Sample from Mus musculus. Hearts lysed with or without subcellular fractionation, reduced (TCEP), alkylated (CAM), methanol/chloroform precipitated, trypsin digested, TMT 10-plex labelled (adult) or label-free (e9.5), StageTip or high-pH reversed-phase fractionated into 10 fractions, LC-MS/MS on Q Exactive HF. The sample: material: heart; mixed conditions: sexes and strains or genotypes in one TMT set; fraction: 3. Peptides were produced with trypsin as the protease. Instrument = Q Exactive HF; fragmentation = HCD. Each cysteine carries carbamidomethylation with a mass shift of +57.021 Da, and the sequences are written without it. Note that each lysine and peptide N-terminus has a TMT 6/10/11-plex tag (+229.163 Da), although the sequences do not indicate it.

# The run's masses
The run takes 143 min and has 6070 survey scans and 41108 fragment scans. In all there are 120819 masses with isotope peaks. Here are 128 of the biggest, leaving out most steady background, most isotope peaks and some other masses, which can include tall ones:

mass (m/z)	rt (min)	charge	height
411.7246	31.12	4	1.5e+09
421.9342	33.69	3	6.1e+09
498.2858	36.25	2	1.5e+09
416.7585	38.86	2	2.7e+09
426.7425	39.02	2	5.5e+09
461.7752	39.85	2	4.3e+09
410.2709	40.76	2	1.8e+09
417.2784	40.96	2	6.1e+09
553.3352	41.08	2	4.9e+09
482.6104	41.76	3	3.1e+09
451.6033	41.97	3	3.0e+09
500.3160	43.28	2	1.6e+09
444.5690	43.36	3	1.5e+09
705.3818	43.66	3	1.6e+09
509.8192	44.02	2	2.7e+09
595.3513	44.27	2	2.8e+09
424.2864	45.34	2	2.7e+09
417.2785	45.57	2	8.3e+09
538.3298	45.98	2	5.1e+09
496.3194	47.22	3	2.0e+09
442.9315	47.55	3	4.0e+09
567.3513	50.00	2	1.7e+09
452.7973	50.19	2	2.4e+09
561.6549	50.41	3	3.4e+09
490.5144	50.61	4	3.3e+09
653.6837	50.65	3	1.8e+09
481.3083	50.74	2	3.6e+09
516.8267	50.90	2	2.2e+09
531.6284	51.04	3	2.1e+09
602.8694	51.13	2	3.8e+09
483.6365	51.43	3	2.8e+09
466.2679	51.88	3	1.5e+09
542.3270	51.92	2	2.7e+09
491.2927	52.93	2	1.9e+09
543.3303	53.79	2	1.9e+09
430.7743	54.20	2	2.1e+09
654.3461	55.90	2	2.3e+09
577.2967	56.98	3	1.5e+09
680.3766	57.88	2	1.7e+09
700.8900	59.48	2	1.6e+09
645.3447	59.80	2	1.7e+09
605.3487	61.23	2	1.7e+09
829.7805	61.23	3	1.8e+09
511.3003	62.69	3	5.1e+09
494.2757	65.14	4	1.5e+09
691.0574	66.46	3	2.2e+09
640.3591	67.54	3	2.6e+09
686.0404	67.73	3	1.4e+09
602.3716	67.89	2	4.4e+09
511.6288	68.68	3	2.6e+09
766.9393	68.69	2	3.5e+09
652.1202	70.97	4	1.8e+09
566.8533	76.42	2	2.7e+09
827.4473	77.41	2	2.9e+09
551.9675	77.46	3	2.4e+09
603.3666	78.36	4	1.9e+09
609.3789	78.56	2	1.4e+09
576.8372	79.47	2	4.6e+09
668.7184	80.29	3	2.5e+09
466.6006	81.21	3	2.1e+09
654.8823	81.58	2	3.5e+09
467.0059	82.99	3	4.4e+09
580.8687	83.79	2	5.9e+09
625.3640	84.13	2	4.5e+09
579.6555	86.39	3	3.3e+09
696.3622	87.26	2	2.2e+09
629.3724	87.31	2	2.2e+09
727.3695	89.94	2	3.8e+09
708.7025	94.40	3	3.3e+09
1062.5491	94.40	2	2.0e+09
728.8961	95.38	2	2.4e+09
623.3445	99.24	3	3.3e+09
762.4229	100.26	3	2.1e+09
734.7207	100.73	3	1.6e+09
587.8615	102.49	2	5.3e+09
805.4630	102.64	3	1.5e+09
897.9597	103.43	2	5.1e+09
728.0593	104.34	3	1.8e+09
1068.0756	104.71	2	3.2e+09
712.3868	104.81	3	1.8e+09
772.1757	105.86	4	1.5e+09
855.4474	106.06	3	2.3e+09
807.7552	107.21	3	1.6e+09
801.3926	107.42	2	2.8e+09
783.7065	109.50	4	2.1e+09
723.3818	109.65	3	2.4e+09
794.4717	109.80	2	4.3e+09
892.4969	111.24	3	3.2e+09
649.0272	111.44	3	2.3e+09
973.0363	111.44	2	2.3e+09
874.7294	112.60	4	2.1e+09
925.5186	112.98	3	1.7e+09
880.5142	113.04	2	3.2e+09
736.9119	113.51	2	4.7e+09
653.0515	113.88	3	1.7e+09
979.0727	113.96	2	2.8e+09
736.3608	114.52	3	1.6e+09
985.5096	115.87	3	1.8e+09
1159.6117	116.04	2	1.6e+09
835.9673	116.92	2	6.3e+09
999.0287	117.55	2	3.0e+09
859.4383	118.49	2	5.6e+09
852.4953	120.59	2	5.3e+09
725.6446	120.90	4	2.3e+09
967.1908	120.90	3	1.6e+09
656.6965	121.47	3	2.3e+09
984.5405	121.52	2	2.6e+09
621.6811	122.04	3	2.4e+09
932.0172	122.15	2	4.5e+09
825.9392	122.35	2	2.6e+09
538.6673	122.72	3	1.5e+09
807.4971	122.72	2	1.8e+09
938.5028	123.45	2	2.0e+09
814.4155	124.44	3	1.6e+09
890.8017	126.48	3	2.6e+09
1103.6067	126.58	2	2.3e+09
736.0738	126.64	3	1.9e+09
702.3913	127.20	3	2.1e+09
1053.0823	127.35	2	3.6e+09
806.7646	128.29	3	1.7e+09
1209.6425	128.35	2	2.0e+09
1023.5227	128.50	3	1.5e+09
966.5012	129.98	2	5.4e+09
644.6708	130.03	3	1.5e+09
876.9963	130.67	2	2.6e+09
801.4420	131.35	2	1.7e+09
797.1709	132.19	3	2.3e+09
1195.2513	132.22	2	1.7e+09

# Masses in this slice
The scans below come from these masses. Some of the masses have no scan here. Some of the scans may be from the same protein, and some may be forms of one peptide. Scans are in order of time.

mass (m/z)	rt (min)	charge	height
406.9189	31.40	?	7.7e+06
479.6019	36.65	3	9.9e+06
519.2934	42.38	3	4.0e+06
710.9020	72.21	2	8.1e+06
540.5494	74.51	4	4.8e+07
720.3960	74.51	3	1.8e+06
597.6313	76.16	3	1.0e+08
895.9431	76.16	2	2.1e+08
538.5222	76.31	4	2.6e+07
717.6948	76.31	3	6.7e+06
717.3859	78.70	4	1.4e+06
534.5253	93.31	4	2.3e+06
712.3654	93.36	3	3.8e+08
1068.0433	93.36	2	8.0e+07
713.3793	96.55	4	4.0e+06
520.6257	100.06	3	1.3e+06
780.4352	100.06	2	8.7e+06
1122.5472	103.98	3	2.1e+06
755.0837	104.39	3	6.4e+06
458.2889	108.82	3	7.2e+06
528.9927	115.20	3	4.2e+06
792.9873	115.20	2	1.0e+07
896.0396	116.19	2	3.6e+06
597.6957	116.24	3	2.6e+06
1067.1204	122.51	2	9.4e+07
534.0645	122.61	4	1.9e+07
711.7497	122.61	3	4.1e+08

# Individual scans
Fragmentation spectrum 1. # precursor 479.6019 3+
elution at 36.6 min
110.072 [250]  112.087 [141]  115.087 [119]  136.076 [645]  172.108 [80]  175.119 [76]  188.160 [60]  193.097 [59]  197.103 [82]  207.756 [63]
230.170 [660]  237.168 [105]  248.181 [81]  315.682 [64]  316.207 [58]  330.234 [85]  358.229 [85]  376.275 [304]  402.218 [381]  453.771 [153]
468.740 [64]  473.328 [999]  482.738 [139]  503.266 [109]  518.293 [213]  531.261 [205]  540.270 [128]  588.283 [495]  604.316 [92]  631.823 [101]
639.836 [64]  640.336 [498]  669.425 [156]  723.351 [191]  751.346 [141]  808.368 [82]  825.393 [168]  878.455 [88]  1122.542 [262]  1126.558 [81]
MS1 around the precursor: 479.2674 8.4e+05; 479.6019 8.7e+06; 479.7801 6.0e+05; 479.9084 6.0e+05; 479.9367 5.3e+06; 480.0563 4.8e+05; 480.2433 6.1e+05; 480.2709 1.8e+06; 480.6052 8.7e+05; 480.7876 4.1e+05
Interpretation: GDEGYGRPK (99%)
Fragment ions:
110.072 [250](unknown)  112.087 [141](Imm-R-NH3)  115.087 [119](unknown)  136.076 [645](Imm-Y)  172.108 [80](unknown)  175.119 [76](unknown)  188.160 [60](unknown)  193.097 [59](unknown)  197.103 [82](unknown)  207.756 [63](unknown)
230.170 [660](intact tag)  237.168 [105](y2++)  248.181 [81](unknown)  315.682 [64](unknown)  316.207 [58](unknown)  330.234 [85](unknown)  358.229 [85](unknown)  376.275 [304](y1)  402.218 [381](b2)  453.771 [153](y6++)
468.740 [64](unknown)  473.328 [999](y2)  482.738 [139](b7++)  503.266 [109](a3)  518.293 [213](y7++)  531.261 [205](b3)  540.270 [128](unknown)  588.283 [495](b4)  604.316 [92](unknown)  631.823 [101](unknown)
639.836 [64](unknown)  640.336 [498](unknown)  669.425 [156](y4-NH3)  723.351 [191](a5)  751.346 [141](b5)  808.368 [82](b6)  825.393 [168](unknown)  878.455 [88](unknown)  1122.542 [262](unknown)  1126.558 [81](unknown)

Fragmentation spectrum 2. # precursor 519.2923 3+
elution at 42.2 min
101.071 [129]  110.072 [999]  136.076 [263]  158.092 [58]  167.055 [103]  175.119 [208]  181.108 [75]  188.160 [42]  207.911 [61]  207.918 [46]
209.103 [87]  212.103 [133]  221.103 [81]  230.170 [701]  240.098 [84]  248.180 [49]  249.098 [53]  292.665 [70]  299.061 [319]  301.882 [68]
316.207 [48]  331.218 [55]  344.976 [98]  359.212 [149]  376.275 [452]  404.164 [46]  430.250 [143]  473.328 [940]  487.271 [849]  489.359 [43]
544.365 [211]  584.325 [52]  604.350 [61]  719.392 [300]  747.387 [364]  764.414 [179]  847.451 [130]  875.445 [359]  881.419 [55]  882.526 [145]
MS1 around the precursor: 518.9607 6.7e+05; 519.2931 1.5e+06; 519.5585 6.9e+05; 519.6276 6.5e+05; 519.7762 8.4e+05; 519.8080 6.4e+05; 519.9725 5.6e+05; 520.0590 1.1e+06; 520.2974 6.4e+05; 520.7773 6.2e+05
Interpretation: EAGPYQHAPK (99%)
Fragment ions:
101.071 [129](Imm-Q)  110.072 [999](Imm-H)  136.076 [263](Imm-Y)  158.092 [58](unknown)  167.055 [103](unknown)  175.119 [208](unknown)  181.108 [75](HA-CO internal)  188.160 [42](unknown)  207.911 [61](unknown)  207.918 [46](unknown)
209.103 [87](HA internal)  212.103 [133](unknown)  221.103 [81](unknown)  230.170 [701](intact tag)  240.098 [84](unknown)  248.180 [49](unknown)  249.098 [53](unknown)  292.665 [70](unknown)  299.061 [319](unknown)  301.882 [68](unknown)
316.207 [48](unknown)  331.218 [55](a1)  344.976 [98](unknown)  359.212 [149](b1)  376.275 [452](y1)  404.164 [46](unknown)  430.250 [143](b2)  473.328 [940](y2)  487.271 [849](b3)  489.359 [43](unknown)
544.365 [211](y3)  584.325 [52](b4)  604.350 [61](unknown)  719.392 [300](a5)  747.387 [364](b5)  764.414 [179](unknown)  847.451 [130](a6)  875.445 [359](b6)  881.419 [55](unknown)  882.526 [145](unknown)

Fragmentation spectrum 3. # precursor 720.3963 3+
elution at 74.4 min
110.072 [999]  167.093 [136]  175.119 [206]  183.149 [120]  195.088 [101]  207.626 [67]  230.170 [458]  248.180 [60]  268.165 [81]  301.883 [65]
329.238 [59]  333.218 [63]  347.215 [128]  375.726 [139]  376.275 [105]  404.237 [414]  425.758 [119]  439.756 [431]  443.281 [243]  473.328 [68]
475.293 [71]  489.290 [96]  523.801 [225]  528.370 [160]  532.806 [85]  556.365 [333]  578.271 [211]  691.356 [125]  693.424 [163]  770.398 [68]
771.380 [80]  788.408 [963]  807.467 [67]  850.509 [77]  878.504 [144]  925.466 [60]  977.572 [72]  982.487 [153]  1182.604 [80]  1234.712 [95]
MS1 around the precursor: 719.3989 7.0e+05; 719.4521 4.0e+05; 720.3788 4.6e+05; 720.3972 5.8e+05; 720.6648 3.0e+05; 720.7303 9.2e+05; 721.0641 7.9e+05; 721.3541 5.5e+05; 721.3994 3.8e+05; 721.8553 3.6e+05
Interpretation: VNIHGGAVSLGHPIGMSGAR (99%)
Fragment ions:
110.072 [999](Imm-H)  167.093 [136](HG-CO internal)  175.119 [206](y1)  183.149 [120](unknown)  195.088 [101](HG internal)  207.626 [67](unknown)  230.170 [458](intact tag)  248.180 [60](unknown)  268.165 [81](PIG internal)  301.883 [65](unknown)
329.238 [59](b1)  333.218 [63](unknown)  347.215 [128](b4++)  375.726 [139](b5++)  376.275 [105](unknown)  404.237 [414](b6++)  425.758 [119](unknown)  439.756 [431](b7++)  443.281 [243](b2)  473.328 [68](unknown)
475.293 [71](unknown)  489.290 [96](b8++)  523.801 [225](b9-H2O++)  528.370 [160](a3)  532.806 [85](b9++)  556.365 [333](b3)  578.271 [211](y6)  691.356 [125](y7)  693.424 [163](b4)  770.398 [68](y8-H2O)
771.380 [80](y8-NH3)  788.408 [963](y8)  807.467 [67](b6)  850.509 [77](a7)  878.504 [144](b7)  925.466 [60](y9)  977.572 [72](b8)  982.487 [153](y10)  1182.604 [80](y12)  1234.712 [95](b11)

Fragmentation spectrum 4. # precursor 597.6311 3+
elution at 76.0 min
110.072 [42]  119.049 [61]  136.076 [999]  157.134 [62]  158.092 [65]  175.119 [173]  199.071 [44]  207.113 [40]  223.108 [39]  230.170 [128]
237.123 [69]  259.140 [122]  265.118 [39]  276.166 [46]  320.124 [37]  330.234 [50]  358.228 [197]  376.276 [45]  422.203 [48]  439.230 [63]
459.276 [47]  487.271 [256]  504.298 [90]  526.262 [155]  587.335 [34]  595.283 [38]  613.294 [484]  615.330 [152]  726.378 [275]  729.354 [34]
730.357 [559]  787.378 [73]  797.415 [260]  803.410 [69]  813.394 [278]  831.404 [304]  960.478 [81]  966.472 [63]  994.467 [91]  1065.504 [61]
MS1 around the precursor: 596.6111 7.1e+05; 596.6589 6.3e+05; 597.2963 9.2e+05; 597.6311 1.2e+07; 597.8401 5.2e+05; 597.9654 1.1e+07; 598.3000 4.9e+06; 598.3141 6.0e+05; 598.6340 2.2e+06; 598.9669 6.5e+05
Interpretation: QEQDTYALSSYTR (99%)
Fragment ions:
110.072 [42](unknown)  119.049 [61](unknown)  136.076 [999](Imm-Y)  157.134 [62](unknown)  158.092 [65](y1-NH3)  175.119 [173](y1)  199.071 [44](unknown)  207.113 [40](unknown)  223.108 [39](unknown)  230.170 [128](intact tag)
237.123 [69](TY-CO internal)  259.140 [122](y2-NH3)  265.118 [39](TY internal)  276.166 [46](y2)  320.124 [37](unknown)  330.234 [50](a1)  358.228 [197](b1)  376.276 [45](unknown)  422.203 [48](y3-NH3)  439.230 [63](y3)
459.276 [47](a2)  487.271 [256](b2)  504.298 [90](unknown)  526.262 [155](y4)  587.335 [34](a3)  595.283 [38](y5-H2O)  613.294 [484](y5)  615.330 [152](b3)  726.378 [275](y6)  729.354 [34](unknown)
730.357 [559](b4)  787.378 [73](unknown)  797.415 [260](y7)  803.410 [69](a5)  813.394 [278](b5-H2O)  831.404 [304](b5)  960.478 [81](y8)  966.472 [63](a6)  994.467 [91](b6)  1065.504 [61](b7)

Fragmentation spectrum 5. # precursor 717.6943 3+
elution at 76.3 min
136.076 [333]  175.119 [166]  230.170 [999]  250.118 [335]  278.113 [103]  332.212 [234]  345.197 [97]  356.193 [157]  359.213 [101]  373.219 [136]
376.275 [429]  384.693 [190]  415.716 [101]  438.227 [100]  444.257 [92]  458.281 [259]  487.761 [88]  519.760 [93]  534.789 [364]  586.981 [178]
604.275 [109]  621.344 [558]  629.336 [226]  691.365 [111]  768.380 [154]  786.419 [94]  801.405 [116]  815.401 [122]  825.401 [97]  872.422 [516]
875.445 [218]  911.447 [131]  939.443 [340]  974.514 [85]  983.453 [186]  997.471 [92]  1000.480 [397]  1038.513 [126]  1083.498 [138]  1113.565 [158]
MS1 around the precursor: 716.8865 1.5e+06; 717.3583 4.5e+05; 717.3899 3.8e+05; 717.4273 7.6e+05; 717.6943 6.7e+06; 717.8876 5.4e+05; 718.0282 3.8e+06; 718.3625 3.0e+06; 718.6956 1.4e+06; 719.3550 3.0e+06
Interpretation: EVYM[+15.9949]GNVIQGGEGQAPTR (99%)
Fragment ions:
136.076 [333](Imm-Y)  175.119 [166](y1)  230.170 [999](intact tag)  250.118 [335](unknown)  278.113 [103](unknown)  332.212 [234](unknown)  345.197 [97](unknown)  356.193 [157](y3-NH3)  359.213 [101](b1)  373.219 [136](y3)
376.275 [429](unknown)  384.693 [190](unknown)  415.716 [101](unknown)  438.227 [100](unknown)  444.257 [92](y4)  458.281 [259](b2)  487.761 [88](unknown)  519.760 [93](unknown)  534.789 [364](unknown)  586.981 [178](unknown)
604.275 [109](unknown)  621.344 [558](b3)  629.336 [226](y6)  691.365 [111](unknown)  768.380 [154](b4)  786.419 [94](unknown)  801.405 [116](unknown)  815.401 [122](y8)  825.401 [97](b5)  872.422 [516](y9)
875.445 [218](b6-CH4SO)  911.447 [131](a6)  939.443 [340](b6)  974.514 [85](b7-CH4SO)  983.453 [186](y10-NH3)  997.471 [92](unknown)  1000.480 [397](y10)  1038.513 [126](b7)  1083.498 [138](unknown)  1113.565 [158](y11)

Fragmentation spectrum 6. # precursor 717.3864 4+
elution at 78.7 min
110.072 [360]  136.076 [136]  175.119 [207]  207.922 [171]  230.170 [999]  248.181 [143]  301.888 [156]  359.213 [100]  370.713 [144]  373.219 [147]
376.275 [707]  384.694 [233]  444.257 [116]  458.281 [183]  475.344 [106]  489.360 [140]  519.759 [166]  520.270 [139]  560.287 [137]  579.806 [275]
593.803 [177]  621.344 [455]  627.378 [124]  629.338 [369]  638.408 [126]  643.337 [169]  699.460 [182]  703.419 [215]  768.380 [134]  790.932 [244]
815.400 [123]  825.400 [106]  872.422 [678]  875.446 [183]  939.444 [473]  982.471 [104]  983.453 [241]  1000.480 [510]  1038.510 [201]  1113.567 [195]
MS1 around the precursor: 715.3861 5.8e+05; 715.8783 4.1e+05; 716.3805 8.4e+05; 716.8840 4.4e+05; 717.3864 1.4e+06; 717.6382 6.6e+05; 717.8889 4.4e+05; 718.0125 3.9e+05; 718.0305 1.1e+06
Interpretation: EEVKEVYM[+15.9949]GNVIQGGEGQAPTR selected as M+1 (85%) or something else (15%)
Fragment ions:
110.072 [360](unknown)  136.076 [136](Imm-Y)  175.119 [207](y1)  207.922 [171](unknown)  230.170 [999](intact tag)  248.181 [143](unknown)  301.888 [156](unknown)  359.213 [100](b1)  370.713 [144](unknown)  373.219 [147](y3)
376.275 [707](unknown)  384.694 [233](unknown)  444.257 [116](y4)  458.281 [183](unknown)  475.344 [106](unknown)  489.360 [140](unknown)  519.759 [166](unknown)  520.270 [139](unknown)  560.287 [137](unknown)  579.806 [275](unknown)
593.803 [177](unknown)  621.344 [455](unknown)  627.378 [124](unknown)  629.338 [369](y6)  638.408 [126](unknown)  643.337 [169](unknown)  699.460 [182](unknown)  703.419 [215](unknown)  768.380 [134](unknown)  790.932 [244](unknown)
815.400 [123](y8)  825.400 [106](unknown)  872.422 [678](y9)  875.446 [183](unknown)  939.444 [473](unknown)  982.471 [104](y10-H2O)  983.453 [241](y10-NH3)  1000.480 [510](y10)  1038.510 [201](unknown)  1113.567 [195](y11)

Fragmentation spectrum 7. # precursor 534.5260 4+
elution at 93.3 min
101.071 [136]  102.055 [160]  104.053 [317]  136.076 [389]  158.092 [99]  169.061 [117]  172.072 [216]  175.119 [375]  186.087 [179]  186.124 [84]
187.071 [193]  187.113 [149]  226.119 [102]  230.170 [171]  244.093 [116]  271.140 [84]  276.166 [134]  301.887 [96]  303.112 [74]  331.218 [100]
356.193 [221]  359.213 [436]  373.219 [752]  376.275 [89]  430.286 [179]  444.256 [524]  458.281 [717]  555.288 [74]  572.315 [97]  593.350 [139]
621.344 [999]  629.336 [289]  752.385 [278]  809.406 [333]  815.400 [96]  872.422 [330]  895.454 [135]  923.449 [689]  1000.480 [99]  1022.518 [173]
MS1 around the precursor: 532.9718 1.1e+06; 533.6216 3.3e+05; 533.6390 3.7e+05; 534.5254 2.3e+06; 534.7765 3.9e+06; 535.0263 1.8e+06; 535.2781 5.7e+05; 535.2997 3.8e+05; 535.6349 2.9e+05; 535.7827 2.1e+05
Compared with scan 5, this peptide measures about 15.99 Da lighter. The peaks in common include scan 5's b3, y1, y3, y4, y6, y8, y9 and y10. Shifted by that mass: that scan's b4 to 752.385, b5 to 809.406, b6 to 923.449, b7 to 1022.518.
Interpretation: EVYMGNVIQGGEGQAPTR (99%)
Fragment ions:
101.071 [136](Imm-Q)  102.055 [160](Imm-E)  104.053 [317](Imm-M)  136.076 [389](Imm-Y)  158.092 [99](y1-NH3)  169.061 [117](GE-H2O internal)  172.072 [216](GN internal)  175.119 [375](y1)  186.087 [179](QG internal)  186.124 [84](unknown)
187.071 [193](GE internal)  187.113 [149](y3++)  226.119 [102](unknown)  230.170 [171](intact tag)  244.093 [116](GGE internal)  271.140 [84](GNV internal)  276.166 [134](y2)  301.887 [96](unknown)  303.112 [74](MGN internal)  331.218 [100](a1)
356.193 [221](y3-NH3)  359.213 [436](b1)  373.219 [752](y3)  376.275 [89](unknown)  430.286 [179](a2)  444.256 [524](y4)  458.281 [717](b2)  555.288 [74](y5-NH3)  572.315 [97](y5)  593.350 [139](a3)
621.344 [999](b3)  629.336 [289](y6)  752.385 [278](b4)  809.406 [333](b5)  815.400 [96](y8)  872.422 [330](y9)  895.454 [135](a6)  923.449 [689](b6)  1000.480 [99](y10)  1022.518 [173](b7)

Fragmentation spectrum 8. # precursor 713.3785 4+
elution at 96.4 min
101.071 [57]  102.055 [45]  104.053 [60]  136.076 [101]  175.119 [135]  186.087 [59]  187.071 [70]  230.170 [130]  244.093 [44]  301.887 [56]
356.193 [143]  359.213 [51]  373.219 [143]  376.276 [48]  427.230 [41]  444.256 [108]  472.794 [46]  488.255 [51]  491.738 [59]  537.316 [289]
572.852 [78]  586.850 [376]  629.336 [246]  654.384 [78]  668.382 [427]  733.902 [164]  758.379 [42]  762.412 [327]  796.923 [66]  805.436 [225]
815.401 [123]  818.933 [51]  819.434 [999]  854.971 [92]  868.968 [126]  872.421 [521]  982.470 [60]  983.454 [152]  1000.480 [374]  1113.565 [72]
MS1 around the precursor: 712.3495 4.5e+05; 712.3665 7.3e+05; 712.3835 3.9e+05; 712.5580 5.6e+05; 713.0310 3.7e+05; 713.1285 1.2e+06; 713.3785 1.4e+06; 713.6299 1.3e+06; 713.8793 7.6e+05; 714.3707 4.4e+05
Interpretation: EEVKEVYMGNVIQGGEGQAPTR selected as M+1 (99%)
Fragment ions:
101.071 [57](Imm-Q)  102.055 [45](Imm-E)  104.053 [60](Imm-M)  136.076 [101](Imm-Y)  175.119 [135](y1)  186.087 [59](QG internal)  187.071 [70](GE internal)  230.170 [130](intact tag)  244.093 [44](GGE internal)  301.887 [56](unknown)
356.193 [143](y3-NH3)  359.213 [51](b1)  373.219 [143](y3)  376.276 [48](unknown)  427.230 [41](y4-NH3)  444.256 [108](y4)  472.794 [46](b4++)  488.255 [51](b2)  491.738 [59](y10-H2O++)  537.316 [289](b5++)
572.852 [78](unknown)  586.850 [376](b6++)  629.336 [246](y6)  654.384 [78](unknown)  668.382 [427](b7++)  733.902 [164](b8++)  758.379 [42](y7)  762.412 [327](b9++)  796.923 [66](unknown)  805.436 [225](unknown)
815.401 [123](y8)  818.933 [51](unknown)  819.434 [999](b10++)  854.971 [92](unknown)  868.968 [126](b11++)  872.421 [521](y9)  982.470 [60](y10-H2O)  983.454 [152](y10-NH3)  1000.480 [374](y10)  1113.565 [72](y11)

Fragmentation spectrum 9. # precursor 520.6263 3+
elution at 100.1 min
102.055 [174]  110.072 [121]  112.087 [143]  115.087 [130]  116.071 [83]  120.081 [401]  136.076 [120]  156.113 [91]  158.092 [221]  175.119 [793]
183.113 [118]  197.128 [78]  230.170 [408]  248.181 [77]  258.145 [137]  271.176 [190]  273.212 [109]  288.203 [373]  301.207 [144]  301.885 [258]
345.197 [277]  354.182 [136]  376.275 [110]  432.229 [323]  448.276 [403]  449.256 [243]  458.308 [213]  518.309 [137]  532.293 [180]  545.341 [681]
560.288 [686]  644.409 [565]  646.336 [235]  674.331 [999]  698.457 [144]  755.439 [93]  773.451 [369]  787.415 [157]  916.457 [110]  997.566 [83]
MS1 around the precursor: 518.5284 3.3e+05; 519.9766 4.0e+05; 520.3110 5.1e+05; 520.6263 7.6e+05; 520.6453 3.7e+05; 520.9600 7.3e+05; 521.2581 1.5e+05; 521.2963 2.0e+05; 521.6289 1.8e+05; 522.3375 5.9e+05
Interpretation: DSQNLEVSGLLR (99%)
Fragment ions:
102.055 [174](Imm-E)  110.072 [121](unknown)  112.087 [143](Imm-R-NH3)  115.087 [130](unknown)  116.071 [83](unknown)  120.081 [401](unknown)  136.076 [120](unknown)  156.113 [91](unknown)  158.092 [221](y1-NH3)  175.119 [793](y1)
183.113 [118](unknown)  197.128 [78](unknown)  230.170 [408](intact tag)  248.181 [77](unknown)  258.145 [137](SGL internal)  271.176 [190](y2-NH3)  273.212 [109](unknown)  288.203 [373](y2)  301.207 [144](unknown)  301.885 [258](unknown)
345.197 [277](b1)  354.182 [136](unknown)  376.275 [110](unknown)  432.229 [323](b2)  448.276 [403](unknown)  449.256 [243](unknown)  458.308 [213](y4)  518.309 [137](unknown)  532.293 [180](a3)  545.341 [681](y5)
560.288 [686](b3)  644.409 [565](y6)  646.336 [235](a4)  674.331 [999](b4)  698.457 [144](unknown)  755.439 [93](y7-H2O)  773.451 [369](y7)  787.415 [157](b5)  916.457 [110](b6)  997.566 [83](unknown)

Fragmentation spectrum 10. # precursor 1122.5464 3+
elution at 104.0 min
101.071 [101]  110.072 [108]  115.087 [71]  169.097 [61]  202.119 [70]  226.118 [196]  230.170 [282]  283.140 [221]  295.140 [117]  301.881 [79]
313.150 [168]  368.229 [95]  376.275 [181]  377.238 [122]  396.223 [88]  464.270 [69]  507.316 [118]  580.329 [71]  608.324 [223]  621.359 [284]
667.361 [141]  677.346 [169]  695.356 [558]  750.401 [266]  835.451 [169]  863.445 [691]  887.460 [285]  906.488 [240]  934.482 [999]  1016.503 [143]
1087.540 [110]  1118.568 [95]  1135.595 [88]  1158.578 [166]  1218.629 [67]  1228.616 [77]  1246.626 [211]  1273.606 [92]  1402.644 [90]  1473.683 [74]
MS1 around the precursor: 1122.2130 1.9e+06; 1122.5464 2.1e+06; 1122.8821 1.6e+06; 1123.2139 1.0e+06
Interpretation: FSGSSPAAPSQPQGLSYAEDAAEHENMK selected as M+1 (99%)
Fragment ions:
101.071 [101](Imm-Q)  110.072 [108](Imm-H)  115.087 [71](unknown)  169.097 [61](PA internal)  202.119 [70](unknown)  226.118 [196](QP internal)  230.170 [282](intact tag)  283.140 [221](PQG internal)  295.140 [117](PSQ-H2O internal)  301.881 [79](unknown)
313.150 [168](PSQ internal)  368.229 [95](unknown)  376.275 [181](y1)  377.238 [122](b1)  396.223 [88](PQGL internal)  464.270 [69](b2)  507.316 [118](y2)  580.329 [71](a4)  608.324 [223](b4)  621.359 [284](y3)
667.361 [141](a5)  677.346 [169](b5-H2O)  695.356 [558](b5)  750.401 [266](y4)  835.451 [169](a7)  863.445 [691](b7)  887.460 [285](y5)  906.488 [240](a8)  934.482 [999](b8)  1016.503 [143](y6)
1087.540 [110](y7)  1118.568 [95](b10)  1135.595 [88](unknown)  1158.578 [166](y8)  1218.629 [67](a11)  1228.616 [77](b11-H2O)  1246.626 [211](b11)  1273.606 [92](y9)  1402.644 [90](y10)  1473.683 [74](y11)

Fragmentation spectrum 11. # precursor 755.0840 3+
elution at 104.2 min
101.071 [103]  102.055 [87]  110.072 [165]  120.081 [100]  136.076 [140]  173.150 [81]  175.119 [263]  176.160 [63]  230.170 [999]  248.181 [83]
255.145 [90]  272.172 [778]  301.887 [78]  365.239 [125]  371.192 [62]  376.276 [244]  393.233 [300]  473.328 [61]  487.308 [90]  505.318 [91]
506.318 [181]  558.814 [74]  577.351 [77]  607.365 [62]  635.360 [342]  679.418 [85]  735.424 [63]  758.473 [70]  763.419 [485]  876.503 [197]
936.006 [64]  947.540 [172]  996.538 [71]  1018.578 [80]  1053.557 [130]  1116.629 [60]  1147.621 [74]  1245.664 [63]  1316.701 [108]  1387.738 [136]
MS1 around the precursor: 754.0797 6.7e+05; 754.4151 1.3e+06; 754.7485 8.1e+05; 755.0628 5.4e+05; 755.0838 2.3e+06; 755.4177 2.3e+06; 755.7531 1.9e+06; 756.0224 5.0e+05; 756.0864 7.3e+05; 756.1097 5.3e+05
Interpretation: YLEQLAAETQEKEPR (99%)
Fragment ions:
101.071 [103](Imm-Q)  102.055 [87](Imm-E)  110.072 [165](unknown)  120.081 [100](unknown)  136.076 [140](Imm-Y)  173.150 [81](unknown)  175.119 [263](y1)  176.160 [63](unknown)  230.170 [999](intact tag)  248.181 [83](unknown)
255.145 [90](y2-NH3)  272.172 [778](y2)  301.887 [78](unknown)  365.239 [125](a1)  371.192 [62](LEQ internal)  376.276 [244](unknown)  393.233 [300](b1)  473.328 [61](unknown)  487.308 [90](EK internal)  505.318 [91](unknown)
506.318 [181](b2)  558.814 [74](y7++)  577.351 [77](unknown)  607.365 [62](a3)  635.360 [342](b3)  679.418 [85](unknown)  735.424 [63](a4)  758.473 [70](y4)  763.419 [485](b4)  876.503 [197](b5)
936.006 [64](y14++)  947.540 [172](b6)  996.538 [71](b13++)  1018.578 [80](b7)  1053.557 [130](unknown)  1116.629 [60](y7)  1147.621 [74](b8)  1245.664 [63](y8)  1316.701 [108](y9)  1387.738 [136](y10)

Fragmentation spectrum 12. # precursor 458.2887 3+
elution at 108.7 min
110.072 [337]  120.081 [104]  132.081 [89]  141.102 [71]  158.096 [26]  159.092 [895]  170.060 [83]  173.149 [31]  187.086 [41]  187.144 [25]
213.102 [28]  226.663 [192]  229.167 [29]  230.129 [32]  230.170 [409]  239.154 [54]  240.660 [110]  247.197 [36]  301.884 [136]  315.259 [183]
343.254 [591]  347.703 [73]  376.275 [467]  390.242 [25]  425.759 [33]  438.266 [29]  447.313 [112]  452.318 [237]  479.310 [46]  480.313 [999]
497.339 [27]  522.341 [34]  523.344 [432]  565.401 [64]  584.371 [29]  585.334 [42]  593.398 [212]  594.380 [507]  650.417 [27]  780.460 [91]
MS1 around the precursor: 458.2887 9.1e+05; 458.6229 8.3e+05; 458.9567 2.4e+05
Interpretation: LHLWAFK (99%)
Fragment ions:
110.072 [337](Imm-H)  120.081 [104](Imm-F)  132.081 [89](unknown)  141.102 [71](unknown)  158.096 [26](unknown)  159.092 [895](Imm-W)  170.060 [83](unknown)  173.149 [31](unknown)  187.086 [41](unknown)  187.144 [25](unknown)
213.102 [28](unknown)  226.663 [192](unknown)  229.167 [29](unknown)  230.129 [32](unknown)  230.170 [409](intact tag)  239.154 [54](unknown)  240.660 [110](b2++)  247.197 [36](unknown)  301.884 [136](unknown)  315.259 [183](a1)
343.254 [591](b1)  347.703 [73](unknown)  376.275 [467](y1)  390.242 [25](b4++)  425.759 [33](b5++)  438.266 [29](unknown)  447.313 [112](unknown)  452.318 [237](a2)  479.310 [46](unknown)  480.313 [999](b2)
497.339 [27](unknown)  522.341 [34](unknown)  523.344 [432](y2)  565.401 [64](a3)  584.371 [29](unknown)  585.334 [42](unknown)  593.398 [212](b3)  594.380 [507](y3)  650.417 [27](unknown)  780.460 [91](y4)

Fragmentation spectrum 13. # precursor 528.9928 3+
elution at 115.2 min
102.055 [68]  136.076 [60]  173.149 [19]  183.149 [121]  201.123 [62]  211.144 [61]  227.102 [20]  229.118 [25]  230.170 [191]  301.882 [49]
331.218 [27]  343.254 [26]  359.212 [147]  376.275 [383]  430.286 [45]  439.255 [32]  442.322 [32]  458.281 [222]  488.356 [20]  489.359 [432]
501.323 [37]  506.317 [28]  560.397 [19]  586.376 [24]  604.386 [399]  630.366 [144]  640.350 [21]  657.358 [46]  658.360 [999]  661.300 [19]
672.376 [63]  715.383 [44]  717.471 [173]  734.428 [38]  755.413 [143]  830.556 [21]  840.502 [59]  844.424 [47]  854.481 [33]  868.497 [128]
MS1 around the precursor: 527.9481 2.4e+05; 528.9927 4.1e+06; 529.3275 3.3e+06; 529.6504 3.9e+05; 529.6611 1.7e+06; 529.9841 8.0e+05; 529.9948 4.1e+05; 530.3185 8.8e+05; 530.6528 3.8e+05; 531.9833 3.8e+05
Interpretation: EVAEPLLDLK (99%)
Fragment ions:
102.055 [68](Imm-E)  136.076 [60](unknown)  173.149 [19](unknown)  183.149 [121](PL-CO internal)  201.123 [62](LD-CO internal)  211.144 [61](PL internal)  227.102 [20](EP internal)  229.118 [25](LD internal)  230.170 [191](intact tag)  301.882 [49](unknown)
331.218 [27](a1)  343.254 [26](unknown)  359.212 [147](b1)  376.275 [383](y1)  430.286 [45](a2)  439.255 [32](PLLD internal)  442.322 [32](unknown)  458.281 [222](b2)  488.356 [20](unknown)  489.359 [432](y2)
501.323 [37](a3)  506.317 [28](unknown)  560.397 [19](unknown)  586.376 [24](y3-H2O)  604.386 [399](y3)  630.366 [144](a4)  640.350 [21](b4-H2O)  657.358 [46](unknown)  658.360 [999](b4)  661.300 [19](unknown)
672.376 [63](unknown)  715.383 [44](unknown)  717.471 [173](y4)  734.428 [38](unknown)  755.413 [143](b5)  830.556 [21](y5)  840.502 [59](a6)  844.424 [47](unknown)  854.481 [33](unknown)  868.497 [128](b6)

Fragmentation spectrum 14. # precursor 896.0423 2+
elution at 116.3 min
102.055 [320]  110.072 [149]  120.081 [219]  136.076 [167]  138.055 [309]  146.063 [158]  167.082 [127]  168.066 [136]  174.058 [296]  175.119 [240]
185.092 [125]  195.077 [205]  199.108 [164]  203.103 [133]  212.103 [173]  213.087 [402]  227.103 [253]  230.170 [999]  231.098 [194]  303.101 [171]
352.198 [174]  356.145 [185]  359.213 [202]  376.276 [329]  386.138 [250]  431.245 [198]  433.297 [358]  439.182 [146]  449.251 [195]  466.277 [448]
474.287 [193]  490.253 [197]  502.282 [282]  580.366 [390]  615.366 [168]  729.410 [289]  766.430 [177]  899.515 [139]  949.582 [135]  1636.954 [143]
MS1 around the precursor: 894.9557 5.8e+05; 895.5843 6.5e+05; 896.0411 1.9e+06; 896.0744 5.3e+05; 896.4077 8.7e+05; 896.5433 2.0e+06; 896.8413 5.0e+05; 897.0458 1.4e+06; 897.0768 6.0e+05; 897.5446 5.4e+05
Interpretation: SNAINIGLTVLPPPR (99%)
Fragment ions:
102.055 [320](unknown)  110.072 [149](unknown)  120.081 [219](unknown)  136.076 [167](unknown)  138.055 [309](unknown)  146.063 [158](unknown)  167.082 [127](unknown)  168.066 [136](unknown)  174.058 [296](unknown)  175.119 [240](y1)
185.092 [125](unknown)  195.077 [205](unknown)  199.108 [164](unknown)  203.103 [133](unknown)  212.103 [173](unknown)  213.087 [402](unknown)  227.103 [253](unknown)  230.170 [999](intact tag)  231.098 [194](unknown)  303.101 [171](unknown)
352.198 [174](y3-NH3)  356.145 [185](unknown)  359.213 [202](unknown)  376.276 [329](unknown)  386.138 [250](unknown)  431.245 [198](b2)  433.297 [358](unknown)  439.182 [146](unknown)  449.251 [195](y4-NH3)  466.277 [448](y4)
474.287 [193](a3)  490.253 [197](unknown)  502.282 [282](b3)  580.366 [390](unknown)  615.366 [168](b4)  729.410 [289](b5)  766.430 [177](unknown)  899.515 [139](b7)  949.582 [135](y9)  1636.954 [143](unknown)

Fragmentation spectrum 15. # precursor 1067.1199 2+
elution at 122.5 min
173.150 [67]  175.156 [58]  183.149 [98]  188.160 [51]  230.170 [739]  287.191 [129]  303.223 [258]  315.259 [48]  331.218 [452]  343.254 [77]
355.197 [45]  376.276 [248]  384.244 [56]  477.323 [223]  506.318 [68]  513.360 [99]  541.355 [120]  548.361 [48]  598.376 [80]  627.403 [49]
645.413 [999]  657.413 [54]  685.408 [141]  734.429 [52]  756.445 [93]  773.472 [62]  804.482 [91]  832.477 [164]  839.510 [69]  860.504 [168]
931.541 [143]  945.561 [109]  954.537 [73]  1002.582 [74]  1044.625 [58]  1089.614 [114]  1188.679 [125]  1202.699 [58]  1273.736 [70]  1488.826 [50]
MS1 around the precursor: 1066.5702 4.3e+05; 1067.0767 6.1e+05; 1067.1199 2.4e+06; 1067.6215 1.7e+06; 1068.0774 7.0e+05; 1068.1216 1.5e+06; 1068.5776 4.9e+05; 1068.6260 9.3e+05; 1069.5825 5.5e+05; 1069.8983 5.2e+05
Interpretation: TPIGSFLGSLASQPATK (99%)
Fragment ions:
173.150 [67](unknown)  175.156 [58](unknown)  183.149 [98](unknown)  188.160 [51](unknown)  230.170 [739](intact tag)  287.191 [129](unknown)  303.223 [258](a1)  315.259 [48](unknown)  331.218 [452](b1)  343.254 [77](unknown)
355.197 [45](PIGS internal)  376.276 [248](y1)  384.244 [56](unknown)  477.323 [223](y2)  506.318 [68](unknown)  513.360 [99](a3)  541.355 [120](b3)  548.361 [48](y3)  598.376 [80](b4)  627.403 [49](y4-H2O)
645.413 [999](y4)  657.413 [54](a5)  685.408 [141](b5)  734.429 [52](unknown)  756.445 [93](y5-NH3)  773.472 [62](y5)  804.482 [91](a6)  832.477 [164](b6)  839.510 [69](unknown)  860.504 [168](y6)
931.541 [143](y7)  945.561 [109](b7)  954.537 [73](unknown)  1002.582 [74](b8)  1044.625 [58](y8)  1089.614 [114](b9)  1188.679 [125](y10)  1202.699 [58](b10)  1273.736 [70](b11)  1488.826 [50](b13)

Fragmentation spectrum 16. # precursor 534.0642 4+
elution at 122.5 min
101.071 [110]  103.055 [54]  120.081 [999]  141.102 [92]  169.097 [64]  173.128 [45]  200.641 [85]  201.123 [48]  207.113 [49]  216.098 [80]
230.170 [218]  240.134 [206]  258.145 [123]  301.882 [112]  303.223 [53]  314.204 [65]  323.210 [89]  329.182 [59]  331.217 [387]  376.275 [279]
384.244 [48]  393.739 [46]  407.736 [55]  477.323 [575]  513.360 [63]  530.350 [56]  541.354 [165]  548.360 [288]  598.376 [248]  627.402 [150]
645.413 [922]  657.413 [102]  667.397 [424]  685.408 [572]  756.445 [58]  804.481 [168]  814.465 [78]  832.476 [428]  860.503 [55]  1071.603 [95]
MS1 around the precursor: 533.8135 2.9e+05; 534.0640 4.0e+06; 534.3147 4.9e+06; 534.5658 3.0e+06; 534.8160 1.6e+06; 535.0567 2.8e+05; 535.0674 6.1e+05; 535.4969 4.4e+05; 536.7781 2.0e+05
Same neutral mass as scan 15, in a different charge state and at about the same time. Recurring here: that scan's b4, b5, b6, y1, y2, y3, y4 and y6.
Interpretation: TPIGSFLGSLASQPATK (99%)
Fragment ions:
101.071 [110](Imm-Q)  103.055 [54](unknown)  120.081 [999](Imm-F)  141.102 [92](PA-CO internal)  169.097 [64](PA internal)  173.128 [45](SL-CO internal)  200.641 [85](unknown)  201.123 [48](SL internal)  207.113 [49](unknown)  216.098 [80](SQ internal)
230.170 [218](intact tag)  240.134 [206](IGS-H2O internal)  258.145 [123](IGS internal)  301.882 [112](unknown)  303.223 [53](a1)  314.204 [65](y4-H2O++)  323.210 [89](y4++)  329.182 [59](GSLA internal)  331.217 [387](b1)  376.275 [279](y1)
384.244 [48](unknown)  393.739 [46](unknown)  407.736 [55](unknown)  477.323 [575](y2)  513.360 [63](a3)  530.350 [56](y3-H2O)  541.354 [165](b3)  548.360 [288](y3)  598.376 [248](b4)  627.402 [150](y4-H2O)
645.413 [922](y4)  657.413 [102](a5)  667.397 [424](b5-H2O)  685.408 [572](b5)  756.445 [58](y5-NH3)  804.481 [168](a6)  814.465 [78](b6-H2O)  832.476 [428](b6)  860.503 [55](y6)  1071.603 [95](b9-H2O)

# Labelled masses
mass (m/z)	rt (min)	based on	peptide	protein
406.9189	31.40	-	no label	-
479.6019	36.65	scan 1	GDEGYGRPK	Abra
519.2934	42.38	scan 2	EAGPYQHAPK	Abra
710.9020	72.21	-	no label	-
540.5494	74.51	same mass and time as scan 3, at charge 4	VNIHGGAVSLGHPIGMSGAR	Acat1
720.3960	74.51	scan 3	VNIHGGAVSLGHPIGMSGAR	Acat1
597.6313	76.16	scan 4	QEQDTYALSSYTR	Acat1
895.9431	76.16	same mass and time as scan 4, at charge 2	QEQDTYALSSYTR	Acat1
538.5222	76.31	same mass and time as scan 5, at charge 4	EVYM[+15.9949]GNVIQGGEGQAPTR	Acat1
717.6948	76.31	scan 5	EVYM[+15.9949]GNVIQGGEGQAPTR	Acat1
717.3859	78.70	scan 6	EEVKEVYM[+15.9949]GNVIQGGEGQAPTR selected as M+1	Acat1
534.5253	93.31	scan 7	EVYMGNVIQGGEGQAPTR	Acat1
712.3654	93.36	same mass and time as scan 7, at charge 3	EVYMGNVIQGGEGQAPTR	Acat1
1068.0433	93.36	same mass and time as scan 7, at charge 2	EVYMGNVIQGGEGQAPTR	Acat1
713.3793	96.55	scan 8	EEVKEVYMGNVIQGGEGQAPTR selected as M+1	Acat1
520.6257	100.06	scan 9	DSQNLEVSGLLR	Pxmp2
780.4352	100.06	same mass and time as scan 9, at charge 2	DSQNLEVSGLLR	Pxmp2
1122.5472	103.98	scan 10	FSGSSPAAPSQPQGLSYAEDAAEHENMK selected as M+1	Fhod3
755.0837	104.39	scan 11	YLEQLAAETQEKEPR	Fhod3
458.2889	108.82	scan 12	LHLWAFK	Fhod3
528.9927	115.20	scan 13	EVAEPLLDLK	Fhod3
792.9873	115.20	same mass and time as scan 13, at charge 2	EVAEPLLDLK	Fhod3
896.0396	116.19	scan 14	SNAINIGLTVLPPPR	Fhod3
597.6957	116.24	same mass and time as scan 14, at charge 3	SNAINIGLTVLPPPR	Fhod3
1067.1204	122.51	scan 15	TPIGSFLGSLASQPATK	Acat1
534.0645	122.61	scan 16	TPIGSFLGSLASQPATK	Acat1
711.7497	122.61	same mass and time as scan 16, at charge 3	TPIGSFLGSLASQPATK	Acat1

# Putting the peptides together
- Scans 1 and 2: 2 peptides of Actin-binding Rho-activating protein (Abra, Q8BUZ1). These scans cover residues 65-74 and 276-284 of its 375 residues.
- Scans 3, 4, 5, 6, 7, 8, 15 and 16: 5 peptides of Acetyl-CoA acetyltransferase, mitochondrial (Acat1, Q8QZT1). These scans cover residues 47-63, 81-102, 206-218 and 371-390 of its 424 residues.
- Scans 10, 11, 12, 13 and 14: 5 peptides of FH1/FH2 domain-containing protein 3 (Fhod3, Q76LL6). These scans cover residues 651-665, 1122-1136, 1203-1209, 1218-1227 and 1443-1470 of its 1578 residues.